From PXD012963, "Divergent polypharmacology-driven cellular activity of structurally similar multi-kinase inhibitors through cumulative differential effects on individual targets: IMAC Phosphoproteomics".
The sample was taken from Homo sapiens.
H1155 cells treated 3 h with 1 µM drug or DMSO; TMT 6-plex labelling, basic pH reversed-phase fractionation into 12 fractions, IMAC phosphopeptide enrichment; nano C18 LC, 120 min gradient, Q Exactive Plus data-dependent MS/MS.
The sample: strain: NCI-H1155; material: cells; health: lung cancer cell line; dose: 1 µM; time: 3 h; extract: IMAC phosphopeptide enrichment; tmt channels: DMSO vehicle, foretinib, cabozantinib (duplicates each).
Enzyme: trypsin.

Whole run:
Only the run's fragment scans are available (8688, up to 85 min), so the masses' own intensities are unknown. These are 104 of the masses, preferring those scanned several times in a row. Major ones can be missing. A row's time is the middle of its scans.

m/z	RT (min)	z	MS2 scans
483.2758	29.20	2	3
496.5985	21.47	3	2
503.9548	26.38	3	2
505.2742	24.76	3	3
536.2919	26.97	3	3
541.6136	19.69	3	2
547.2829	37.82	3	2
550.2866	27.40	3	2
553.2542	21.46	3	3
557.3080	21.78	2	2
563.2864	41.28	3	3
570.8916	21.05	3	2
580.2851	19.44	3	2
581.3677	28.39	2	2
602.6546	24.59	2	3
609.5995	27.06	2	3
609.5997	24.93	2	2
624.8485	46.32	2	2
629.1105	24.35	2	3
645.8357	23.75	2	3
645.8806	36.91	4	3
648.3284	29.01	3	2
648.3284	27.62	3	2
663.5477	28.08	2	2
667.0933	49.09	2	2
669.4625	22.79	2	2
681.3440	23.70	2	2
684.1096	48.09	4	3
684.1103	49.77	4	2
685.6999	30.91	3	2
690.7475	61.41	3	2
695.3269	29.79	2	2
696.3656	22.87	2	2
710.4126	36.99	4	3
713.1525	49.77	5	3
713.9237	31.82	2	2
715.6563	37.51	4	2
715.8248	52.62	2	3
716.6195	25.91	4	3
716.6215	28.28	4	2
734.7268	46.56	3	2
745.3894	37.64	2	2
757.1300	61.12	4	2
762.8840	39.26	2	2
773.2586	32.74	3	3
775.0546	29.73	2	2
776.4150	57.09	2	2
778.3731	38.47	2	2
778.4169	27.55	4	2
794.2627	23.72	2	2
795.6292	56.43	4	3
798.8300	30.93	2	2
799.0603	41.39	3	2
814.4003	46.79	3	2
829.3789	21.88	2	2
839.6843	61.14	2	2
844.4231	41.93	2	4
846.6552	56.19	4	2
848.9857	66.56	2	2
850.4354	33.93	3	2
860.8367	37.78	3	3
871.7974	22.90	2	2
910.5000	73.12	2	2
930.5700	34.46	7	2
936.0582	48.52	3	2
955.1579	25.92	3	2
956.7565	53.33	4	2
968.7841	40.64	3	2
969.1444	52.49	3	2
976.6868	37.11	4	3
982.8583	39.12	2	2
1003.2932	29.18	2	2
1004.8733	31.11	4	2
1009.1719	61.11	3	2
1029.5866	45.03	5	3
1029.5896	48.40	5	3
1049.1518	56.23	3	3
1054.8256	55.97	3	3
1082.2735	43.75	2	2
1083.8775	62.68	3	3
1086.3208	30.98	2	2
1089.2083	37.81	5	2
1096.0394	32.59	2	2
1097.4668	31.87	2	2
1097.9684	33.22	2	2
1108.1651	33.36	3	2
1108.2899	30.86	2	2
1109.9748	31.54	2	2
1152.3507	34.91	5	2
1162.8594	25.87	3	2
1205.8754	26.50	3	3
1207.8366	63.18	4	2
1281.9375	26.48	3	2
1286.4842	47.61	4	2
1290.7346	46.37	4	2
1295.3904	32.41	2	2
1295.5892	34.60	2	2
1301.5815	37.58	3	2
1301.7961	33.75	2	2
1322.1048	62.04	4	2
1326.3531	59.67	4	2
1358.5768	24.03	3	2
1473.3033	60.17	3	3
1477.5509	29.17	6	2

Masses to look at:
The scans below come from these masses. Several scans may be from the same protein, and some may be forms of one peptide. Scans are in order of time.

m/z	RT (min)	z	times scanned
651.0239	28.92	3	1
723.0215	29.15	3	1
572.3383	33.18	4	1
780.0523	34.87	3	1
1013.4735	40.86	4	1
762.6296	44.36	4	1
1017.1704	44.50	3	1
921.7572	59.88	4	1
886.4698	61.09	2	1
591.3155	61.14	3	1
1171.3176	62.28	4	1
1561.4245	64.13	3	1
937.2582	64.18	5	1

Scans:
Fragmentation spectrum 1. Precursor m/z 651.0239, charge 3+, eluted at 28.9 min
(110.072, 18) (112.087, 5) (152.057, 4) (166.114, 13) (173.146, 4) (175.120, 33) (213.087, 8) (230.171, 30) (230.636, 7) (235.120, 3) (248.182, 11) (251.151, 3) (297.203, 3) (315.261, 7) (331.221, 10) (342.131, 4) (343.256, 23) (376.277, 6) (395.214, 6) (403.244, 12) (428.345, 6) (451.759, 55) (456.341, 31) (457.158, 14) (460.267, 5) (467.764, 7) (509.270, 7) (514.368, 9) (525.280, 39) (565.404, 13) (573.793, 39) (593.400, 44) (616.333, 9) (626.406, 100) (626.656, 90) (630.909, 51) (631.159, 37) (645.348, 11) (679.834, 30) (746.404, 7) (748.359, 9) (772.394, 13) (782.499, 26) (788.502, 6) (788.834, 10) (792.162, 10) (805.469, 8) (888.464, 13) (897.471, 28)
Ranked matches: {"[TMT6plex]-LIHPDEDISLEERR": "secure"}
Protein: BUB3-interacting and GLEBS motif-containing protein ZNF207 (ZNF207, O43670)
Labelled peaks:
imm. H 110.072
imm. R-NH3 112.087
y2++ 166.114
y1 175.120
int(PD) 213.087
cleaved tag 230.171
y3++ 230.636
int(HP) 235.120
int(IH) 251.151
b3++ 297.203
a1 315.261
y2 331.221
int(PDE) 342.131
b1 343.256
y6++ 395.214
b5++ 403.244
a2 428.345
y7++ 451.759
b2 456.341
int(PDED) 457.158
y3 460.267
b6++ 467.764
y8++ 509.270
b7++ 525.280
a3 565.404
y9++ 573.793
b3 593.400
b9-H2O++ 616.333
precursor-NH3+++ 645.348
y11++ 679.834
b11++ 746.404
y12++ 748.359
y6-NH3 772.394

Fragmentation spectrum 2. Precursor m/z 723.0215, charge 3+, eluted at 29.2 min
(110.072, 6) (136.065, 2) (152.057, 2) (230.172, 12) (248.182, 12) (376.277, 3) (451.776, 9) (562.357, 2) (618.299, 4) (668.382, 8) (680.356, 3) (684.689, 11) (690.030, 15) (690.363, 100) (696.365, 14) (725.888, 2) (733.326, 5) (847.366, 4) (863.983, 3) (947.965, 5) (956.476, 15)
Ranked matches: {"[TMT6plex]-DSADDNHLS[Phospho]PSRWK[TMT6plex] via the M+1 peak": "probable"}
Protein: Potassium voltage-gated channel subfamily B member 2 (KCNB2, Q92953)
Labelled peaks:
imm. H 110.072
cleaved tag 230.172
y1 376.277
y5++ 451.776
y2 562.357
b4 618.299
y9-H3PO4++ 668.382
precursor-H3PO4+++ 690.030
precursor-H3PO4+++ isotope 690.363
y10-H3PO4++ 725.888
b5 733.326
b6 847.366

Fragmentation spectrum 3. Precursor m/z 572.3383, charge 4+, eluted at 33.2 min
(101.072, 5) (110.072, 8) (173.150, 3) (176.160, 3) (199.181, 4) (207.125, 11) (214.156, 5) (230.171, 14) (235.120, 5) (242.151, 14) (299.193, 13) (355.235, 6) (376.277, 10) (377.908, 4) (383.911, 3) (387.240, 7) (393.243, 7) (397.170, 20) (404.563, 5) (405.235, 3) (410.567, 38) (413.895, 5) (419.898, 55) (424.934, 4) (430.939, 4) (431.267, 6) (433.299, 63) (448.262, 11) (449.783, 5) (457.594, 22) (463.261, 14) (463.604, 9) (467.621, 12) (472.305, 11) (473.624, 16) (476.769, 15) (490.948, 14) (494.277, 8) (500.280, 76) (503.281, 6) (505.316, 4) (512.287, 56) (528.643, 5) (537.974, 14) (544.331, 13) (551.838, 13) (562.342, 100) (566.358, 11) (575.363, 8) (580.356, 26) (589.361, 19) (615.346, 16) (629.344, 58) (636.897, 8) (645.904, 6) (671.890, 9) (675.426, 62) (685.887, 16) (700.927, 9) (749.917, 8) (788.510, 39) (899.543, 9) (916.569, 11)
Ranked matches: {"[TMT6plex]-S[Phospho]PTK[TMT6plex]APHLQLIEGK[TMT6plex]": "secure"}
Protein: Band 4.1-like protein 2 (EPB41L2, O43491)
Labelled peaks:
imm. Q 101.072
imm. H 110.072
int(PH-CO) 207.125
int(LQ-CO) 214.156
cleaved tag 230.171
int(PH) 235.120
int(LQ) 242.151
int(LQL) 355.235
y1 376.277
b1 397.170
b7+++ 419.898
y2 433.299
y6-H2O++ 449.783
b8+++ 457.594
b4++ 476.769
b9+++ 500.280
b5-H2O++ 503.281
b5++ 512.287
b10+++ 537.974
y3-H2O 544.331
y3 562.342
b7-H3PO4++ 580.356
b7++ 629.344
b8-H3PO4++ 636.897
y4 675.426
b8++ 685.887
b9-H3PO4++ 700.927
b9++ 749.917
y5 788.510
y6-NH3 899.543
y6 916.569

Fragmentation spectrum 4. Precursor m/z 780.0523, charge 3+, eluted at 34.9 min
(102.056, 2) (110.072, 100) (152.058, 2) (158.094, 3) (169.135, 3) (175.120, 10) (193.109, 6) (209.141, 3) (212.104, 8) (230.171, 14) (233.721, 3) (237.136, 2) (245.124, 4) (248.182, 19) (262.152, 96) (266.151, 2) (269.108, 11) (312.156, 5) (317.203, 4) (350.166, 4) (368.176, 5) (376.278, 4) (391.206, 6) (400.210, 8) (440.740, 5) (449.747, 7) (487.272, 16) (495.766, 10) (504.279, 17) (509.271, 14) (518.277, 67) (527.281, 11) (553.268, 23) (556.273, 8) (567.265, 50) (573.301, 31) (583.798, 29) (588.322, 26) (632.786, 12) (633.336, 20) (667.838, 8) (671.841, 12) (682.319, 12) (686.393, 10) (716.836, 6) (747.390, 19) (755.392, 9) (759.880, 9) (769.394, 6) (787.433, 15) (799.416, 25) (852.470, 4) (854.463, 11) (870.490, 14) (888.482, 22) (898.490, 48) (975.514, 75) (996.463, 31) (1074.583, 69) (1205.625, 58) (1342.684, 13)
Ranked matches: {"[TMT6plex]-STS[Phospho]TPNVHMVSTTLPVDSR": "uncertain", "[TMT6plex]-STST[Phospho]PNVHMVSTTLPVDSR": "outside chance", "[TMT6plex]-ST[Phospho]STPNVHMVSTTLPVDSR": "outside chance", "[TMT6plex]-S[Phospho]TSTPNVHMVSTTLPVDSR": "outside chance"}
These differ only in where the modification sits.
Protein: RAF proto-oncogene serine/threonine-protein kinase (RAF1, P04049)
Labelled peaks for the first candidate:
imm. H 110.072
y1-NH3 158.094
y1 175.120
int(VH-CO) 209.141
int(PN) 212.104
cleaved tag 230.171
int(VH) 237.136
y2-NH3 245.124
y2 262.152
int(HM) 269.108
int(PVD) 312.156
b1 317.203
int(VHM) 368.176
b3-H3PO4 487.272
b8-H3PO4++ 518.277
y5-NH3 556.273
b8++ 567.265
y5 573.301
b9-H3PO4++ 583.798
b4-H3PO4 588.322
b9++ 632.786
b10-H3PO4++ 633.336
y12++ 671.841
b10++ 682.319
b11-H2O++ 716.836
precursor-H3PO4+++ 747.390
y14-H2O++ 769.394
y7 787.433
b6-H3PO4 799.416
y8 888.482
b7-H3PO4 898.490
y9 975.514
b7 996.463
y10 1074.583
y11 1205.625
y12 1342.684

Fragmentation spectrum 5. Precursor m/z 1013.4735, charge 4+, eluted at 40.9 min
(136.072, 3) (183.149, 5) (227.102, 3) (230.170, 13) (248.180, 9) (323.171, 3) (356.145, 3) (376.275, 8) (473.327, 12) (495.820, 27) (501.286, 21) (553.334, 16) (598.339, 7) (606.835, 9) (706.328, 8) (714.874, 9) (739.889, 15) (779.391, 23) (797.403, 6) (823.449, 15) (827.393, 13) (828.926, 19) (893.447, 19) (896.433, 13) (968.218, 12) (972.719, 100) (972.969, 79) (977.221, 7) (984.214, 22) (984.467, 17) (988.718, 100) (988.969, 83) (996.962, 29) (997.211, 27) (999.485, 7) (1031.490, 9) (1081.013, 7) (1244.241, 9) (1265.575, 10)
Ranked matches: {"[TMT6plex]-YEK[TMT6plex]FGESEEVEM[Oxidation]EVES[Phospho]DEEDDK[TMT6plex]QEK[TMT6plex] via the M+1 peak": "secure"}
Protein: Splicing factor 3A subunit 1 (SF3A1, Q15459)
Labelled peaks:
cleaved tag 230.170
y1 376.275
y4++ 495.820
y5++ 553.334
b6++ 606.835
b8++ 714.874
y8++ 739.889
b9++ 779.391
y9++ 797.403
b10++ 828.926
b11++ 893.447
y11-H3PO4++ 896.433
precursor-H3PO4++++ 988.718
precursor-H3PO4++++ isotope 988.969
b13++ 1031.490
b14++ 1081.013

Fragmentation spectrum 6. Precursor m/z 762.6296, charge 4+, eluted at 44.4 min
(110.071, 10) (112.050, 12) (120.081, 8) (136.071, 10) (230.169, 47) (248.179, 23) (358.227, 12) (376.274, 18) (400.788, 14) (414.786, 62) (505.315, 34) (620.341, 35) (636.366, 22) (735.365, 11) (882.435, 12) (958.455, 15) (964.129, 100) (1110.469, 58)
Ranked matches: {"[TMT6plex]-QLK[TMT6plex]PWC[Carbamidomethyl]WYC[Carbamidomethyl]NRDFDDEK[TMT6plex]": "secure"}
Protein: BUB3-interacting and GLEBS motif-containing protein ZNF207 (ZNF207, O43670)
Labelled peaks:
imm. F 120.081
cleaved tag 230.169
b1 358.227
y1 376.274
b3++ 414.786
y2 505.315
y3 620.341
b6++ 636.366
y4 735.365
y5 882.435
y14++ 1110.469

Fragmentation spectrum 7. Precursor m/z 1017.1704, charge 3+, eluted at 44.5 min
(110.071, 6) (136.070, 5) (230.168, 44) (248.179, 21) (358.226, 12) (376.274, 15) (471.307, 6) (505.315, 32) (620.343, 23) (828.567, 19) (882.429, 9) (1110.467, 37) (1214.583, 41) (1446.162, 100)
Ranked matches: {"[TMT6plex]-QLK[TMT6plex]PWC[Carbamidomethyl]WYC[Carbamidomethyl]NRDFDDEK[TMT6plex] via the M+2 peak": "favoured", "[TMT6plex]-QLK[TMT6plex]PWC[Carbamidomethyl]WYC[Carbamidomethyl]N[Deamidated]RDFDDEK[TMT6plex] via the M+1 peak": "outside chance"}
The 1 Da shift has two readings: isotope or deamidation.
Protein: BUB3-interacting and GLEBS motif-containing protein ZNF207 (ZNF207, O43670)
Labelled peaks for the first candidate:
cleaved tag 230.168
b1 358.226
y1 376.274
b2 471.307
y2 505.315
y3 620.343
b3 828.567
y5 882.429
y14++ 1110.467
b14++ 1214.583

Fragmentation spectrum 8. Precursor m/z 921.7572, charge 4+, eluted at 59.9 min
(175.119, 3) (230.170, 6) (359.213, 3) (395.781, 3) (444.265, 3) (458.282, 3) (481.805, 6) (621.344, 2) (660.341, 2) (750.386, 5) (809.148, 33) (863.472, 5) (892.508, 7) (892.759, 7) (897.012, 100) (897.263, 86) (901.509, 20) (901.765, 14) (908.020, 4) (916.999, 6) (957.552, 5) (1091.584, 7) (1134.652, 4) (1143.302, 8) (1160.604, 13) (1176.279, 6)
Ranked matches: {"[TMT6plex]-EVYELLDS[Phospho]PGK[TMT6plex]VLLQSK[TMT6plex]DQITAGNAAR via the M+1 peak": "probable"}
Protein: Bifunctional phosphoribosylaminoimidazole carboxylase/phosphoribosylaminoimidazole succinocarboxamide synthetase (PAICS, P22234)
Labelled peaks:
y1 175.119
cleaved tag 230.170
b1 359.213
b2 458.282
b3 621.344
y7 660.341
b4 750.386
y19+++ 809.148
b5 863.472
precursor-H3PO4++++ 897.012
precursor-H3PO4++++ isotope 897.263
y15++ 908.020
precursor-H2O++++ 916.999
y16++ 957.552
b7 1091.584
b8-H3PO4 1160.604

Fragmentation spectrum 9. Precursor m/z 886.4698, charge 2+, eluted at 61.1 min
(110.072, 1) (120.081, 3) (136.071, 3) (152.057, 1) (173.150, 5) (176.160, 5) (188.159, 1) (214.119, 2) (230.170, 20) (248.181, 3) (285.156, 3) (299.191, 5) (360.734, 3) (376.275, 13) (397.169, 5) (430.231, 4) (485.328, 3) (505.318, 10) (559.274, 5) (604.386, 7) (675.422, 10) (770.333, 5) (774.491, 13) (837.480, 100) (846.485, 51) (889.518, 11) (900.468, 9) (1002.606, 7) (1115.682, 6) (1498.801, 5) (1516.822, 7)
Ranked matches: {"[TMT6plex]-S[Phospho]MELIDVAVEK[TMT6plex]": "secure"}
Protein: Potassium voltage-gated channel subfamily B member 2 (KCNB2, Q92953)
Labelled peaks:
cleaved tag 230.170
y1 376.275
b1 397.169
b2-H3PO4 430.231
y2 505.318
b3-H3PO4 559.274
y3 604.386
y4 675.422
b4 770.333
y5 774.491
precursor-H3PO4++ 837.480
y6 889.518
b6-H3PO4 900.468
y7 1002.606
y8 1115.682

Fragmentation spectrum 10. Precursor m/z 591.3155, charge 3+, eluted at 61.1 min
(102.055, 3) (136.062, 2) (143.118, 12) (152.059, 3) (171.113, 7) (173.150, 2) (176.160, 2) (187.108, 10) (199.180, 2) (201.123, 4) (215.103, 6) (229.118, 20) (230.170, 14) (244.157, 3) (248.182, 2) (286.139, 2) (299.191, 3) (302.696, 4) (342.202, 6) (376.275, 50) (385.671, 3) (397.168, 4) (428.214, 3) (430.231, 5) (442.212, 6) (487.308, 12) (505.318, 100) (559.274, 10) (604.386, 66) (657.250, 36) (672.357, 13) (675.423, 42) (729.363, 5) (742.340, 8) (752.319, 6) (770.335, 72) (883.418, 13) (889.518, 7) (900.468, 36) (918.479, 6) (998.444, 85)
The same neutral mass as scan 9, in a different charge state and at about the same time. Shared peaks include that scan's b1, b4, y1, y2, y3, y4 and y6.
Ranked matches: {"[TMT6plex]-S[Phospho]MELIDVAVEK[TMT6plex]": "secure"}
Protein: Potassium voltage-gated channel subfamily B member 2 (KCNB2, Q92953)
Labelled peaks:
imm. E 102.055
int(VA-CO) 143.118
int(VA) 171.113
int(DV-CO) 187.108
int(ID-CO) 201.123
int(DV) 215.103
int(ID) 229.118
cleaved tag 230.170
y2-H2O++ 244.157
int(DVA) 286.139
y3++ 302.696
int(LID) 342.202
y1 376.275
b1 397.168
b2-H3PO4 430.231
y2-H2O 487.308
y2 505.318
b3-H3PO4 559.274
y3 604.386
b3 657.250
b4-H3PO4 672.357
y4 675.423
a4 742.340
b4-H2O 752.319
b4 770.335
b5 883.418
y6 889.518
b6-H3PO4 900.468
b6 998.444

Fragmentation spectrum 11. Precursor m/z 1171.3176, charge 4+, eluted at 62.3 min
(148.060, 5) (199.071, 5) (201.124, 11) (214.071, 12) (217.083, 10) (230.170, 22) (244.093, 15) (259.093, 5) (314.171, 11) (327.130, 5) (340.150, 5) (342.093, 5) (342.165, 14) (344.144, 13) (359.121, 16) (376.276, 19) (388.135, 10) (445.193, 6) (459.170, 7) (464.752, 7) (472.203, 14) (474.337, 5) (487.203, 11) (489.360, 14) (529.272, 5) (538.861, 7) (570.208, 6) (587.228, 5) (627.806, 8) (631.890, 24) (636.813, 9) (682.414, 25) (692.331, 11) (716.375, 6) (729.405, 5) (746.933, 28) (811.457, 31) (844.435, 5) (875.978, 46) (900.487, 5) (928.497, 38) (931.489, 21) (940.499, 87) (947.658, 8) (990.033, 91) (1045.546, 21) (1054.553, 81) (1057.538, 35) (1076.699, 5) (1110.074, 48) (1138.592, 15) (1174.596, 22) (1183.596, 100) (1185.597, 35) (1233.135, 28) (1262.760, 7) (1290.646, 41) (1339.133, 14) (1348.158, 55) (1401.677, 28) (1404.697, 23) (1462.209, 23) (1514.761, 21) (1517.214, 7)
Ranked matches: {"[Acetyl]-MADIDNK[TMT6plex]EQSELDQDLDDVEEVEEEETGEETK[TMT6plex]LK[TMT6plex]": "probable"}
Protein: Nucleosome assembly protein 1-like 1 (NAP1L1, P55209)
Labelled peaks:
int(SE-H2O) 199.071
int(SE) 217.083
cleaved tag 230.170
int(DQ) 244.093
int(EE) 259.093
int(DID) 344.144
int(DQD) 359.121
y1 376.276
int(EEE) 388.135
int(SELD) 445.193
int(DLDD) 459.170
int(LDQD) 472.203
y4++ 474.337
int(EEVE) 487.203
y2 489.360
y5++ 538.861
y7++ 631.890
y8++ 682.414
int(DNK[TMT6plex]E) 716.375
int(NK[TMT6plex]EQ) 729.405
y9++ 746.933
y10++ 811.457
y11++ 875.978
y12-H2O++ 931.489
y12++ 940.499
y4 947.658
y13++ 990.033
y14-H2O++ 1045.546
y14++ 1054.553
y5 1076.699
y15-H2O++ 1110.074

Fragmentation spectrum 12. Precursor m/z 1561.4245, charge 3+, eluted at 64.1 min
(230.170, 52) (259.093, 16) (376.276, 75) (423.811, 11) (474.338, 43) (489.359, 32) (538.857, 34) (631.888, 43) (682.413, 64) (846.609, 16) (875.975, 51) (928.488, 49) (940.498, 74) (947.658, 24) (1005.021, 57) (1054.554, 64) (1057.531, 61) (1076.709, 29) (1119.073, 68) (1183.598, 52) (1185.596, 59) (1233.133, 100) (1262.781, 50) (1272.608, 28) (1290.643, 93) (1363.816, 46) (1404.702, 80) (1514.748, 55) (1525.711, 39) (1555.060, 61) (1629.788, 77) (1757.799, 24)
Same neutral mass as scan 11, at another charge, but 2 min later. Recurring here: scan 11's y4++, y5, y5++, y7++, y8++, y11++, y12++ and y14++.
Ranked matches: {"[Acetyl]-MADIDNK[TMT6plex]EQSELDQDLDDVEEVEEEETGEETK[TMT6plex]LK[TMT6plex]": "probable"}
Protein: Nucleosome assembly protein 1-like 1 (NAP1L1, P55209)
Labelled peaks:
cleaved tag 230.170
int(EE) 259.093
y1 376.276
y3++ 423.811
y4++ 474.338
y2 489.359
y5++ 538.857
y7++ 631.888
y8++ 682.413
y3 846.609
y11++ 875.975
y12++ 940.498
y4 947.658
y14++ 1054.554
y5 1076.709
y15++ 1119.073
y7 1262.781
y8 1363.816

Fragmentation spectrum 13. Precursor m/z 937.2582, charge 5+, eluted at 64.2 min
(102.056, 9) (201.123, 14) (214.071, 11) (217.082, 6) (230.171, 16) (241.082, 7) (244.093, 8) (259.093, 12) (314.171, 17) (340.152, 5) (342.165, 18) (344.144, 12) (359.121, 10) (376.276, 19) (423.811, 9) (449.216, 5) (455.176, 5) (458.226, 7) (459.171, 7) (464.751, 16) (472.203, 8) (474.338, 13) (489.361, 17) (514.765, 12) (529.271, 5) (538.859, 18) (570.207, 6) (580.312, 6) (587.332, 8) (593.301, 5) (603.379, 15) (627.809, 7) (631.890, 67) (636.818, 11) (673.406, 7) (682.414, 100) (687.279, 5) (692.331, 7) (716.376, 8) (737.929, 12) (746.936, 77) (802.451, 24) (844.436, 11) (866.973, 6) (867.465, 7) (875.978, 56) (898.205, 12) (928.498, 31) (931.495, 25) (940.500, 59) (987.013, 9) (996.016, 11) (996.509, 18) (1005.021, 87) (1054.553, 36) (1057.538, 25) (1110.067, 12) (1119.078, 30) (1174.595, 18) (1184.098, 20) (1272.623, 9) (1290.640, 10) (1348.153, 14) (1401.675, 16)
The same neutral mass as scan 12, in a different charge state and at about the same time. The peaks in common include that scan's y4++, y5++, y7++, y8++, y11++, y12++, y14++ and y15++.
Ranked matches: {"[Acetyl]-MADIDNK[TMT6plex]EQSELDQDLDDVEEVEEEETGEETK[TMT6plex]LK[TMT6plex]": "probable"}
Protein: Nucleosome assembly protein 1-like 1 (NAP1L1, P55209)
Labelled peaks:
imm. E 102.056
int(SE) 217.082
cleaved tag 230.171
int(EE-H2O) 241.082
int(DQ) 244.093
int(EE) 259.093
int(DID) 344.144
int(DQD) 359.121
y1 376.276
y3++ 423.811
int(QSEL) 458.226
int(DLDD) 459.171
int(LDQD) 472.203
y4++ 474.338
y2 489.361
y5++ 538.859
int(DNK[TMT6plex]) 587.332
y6++ 603.379
y7++ 631.890
y8-H2O++ 673.406
y8++ 682.414
int(DNK[TMT6plex]E) 716.376
y9-H2O++ 737.929
y9++ 746.936
y10-H2O++ 802.451
y11-H2O++ 866.973
y11-NH3++ 867.465
y11++ 875.978
y12-H2O++ 931.495
y12++ 940.500
y14++ 1054.553
y15-H2O++ 1110.067
y15++ 1119.078

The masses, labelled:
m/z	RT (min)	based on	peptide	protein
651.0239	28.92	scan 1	[TMT6plex]-LIHPDEDISLEERR	ZNF207
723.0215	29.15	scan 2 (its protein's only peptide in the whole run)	[TMT6plex]-DSADDNHLS[Phospho]PSRWK[TMT6plex] via the M+1 peak	KCNB2 (rests on one peptide)
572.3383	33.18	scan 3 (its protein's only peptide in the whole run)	[TMT6plex]-S[Phospho]PTK[TMT6plex]APHLQLIEGK[TMT6plex]	EPB41L2 (rests on one peptide)
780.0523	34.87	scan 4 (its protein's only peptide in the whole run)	[TMT6plex]-STS[Phospho]TPNVHMVSTTLPVDSR (site uncertain)	RAF1 (rests on one peptide)
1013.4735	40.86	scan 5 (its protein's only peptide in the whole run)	[TMT6plex]-YEK[TMT6plex]FGESEEVEM[Oxidation]EVES[Phospho]DEEDDK[TMT6plex]QEK[TMT6plex] via the M+1 peak	SF3A1 (rests on one peptide)
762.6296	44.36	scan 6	[TMT6plex]-QLK[TMT6plex]PWC[Carbamidomethyl]WYC[Carbamidomethyl]NRDFDDEK[TMT6plex]	ZNF207
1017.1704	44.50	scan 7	[TMT6plex]-QLK[TMT6plex]PWC[Carbamidomethyl]WYC[Carbamidomethyl]NRDFDDEK[TMT6plex] via the M+2 peak (uncertain)	ZNF207
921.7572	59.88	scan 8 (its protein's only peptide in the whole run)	[TMT6plex]-EVYELLDS[Phospho]PGK[TMT6plex]VLLQSK[TMT6plex]DQITAGNAAR via the M+1 peak	PAICS (rests on one peptide)
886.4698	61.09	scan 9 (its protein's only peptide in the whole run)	[TMT6plex]-S[Phospho]MELIDVAVEK[TMT6plex]	KCNB2 (rests on one peptide)
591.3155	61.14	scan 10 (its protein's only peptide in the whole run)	[TMT6plex]-S[Phospho]MELIDVAVEK[TMT6plex]	KCNB2 (rests on one peptide)
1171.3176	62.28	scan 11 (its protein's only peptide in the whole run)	[Acetyl]-MADIDNK[TMT6plex]EQSELDQDLDDVEEVEEEETGEETK[TMT6plex]LK[TMT6plex]	NAP1L1 (rests on one peptide)
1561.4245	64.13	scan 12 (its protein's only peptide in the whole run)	[Acetyl]-MADIDNK[TMT6plex]EQSELDQDLDDVEEVEEEETGEETK[TMT6plex]LK[TMT6plex]	NAP1L1 (rests on one peptide)
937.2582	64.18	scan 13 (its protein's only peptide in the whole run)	[Acetyl]-MADIDNK[TMT6plex]EQSELDQDLDDVEEVEEEETGEETK[TMT6plex]LK[TMT6plex]	NAP1L1 (rests on one peptide)

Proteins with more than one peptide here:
- Scans 1, 6 and 7: 2 peptides of BUB3-interacting and GLEBS motif-containing protein ZNF207 (ZNF207, O43670). These scans cover residues 8-24 and 363-376 of its 478 residues.
- Scans 2, 9 and 10: 2 peptides of Potassium voltage-gated channel subfamily B member 2 (KCNB2, Q92953). These scans cover residues 461-471 and 480-493 of its 911 residues.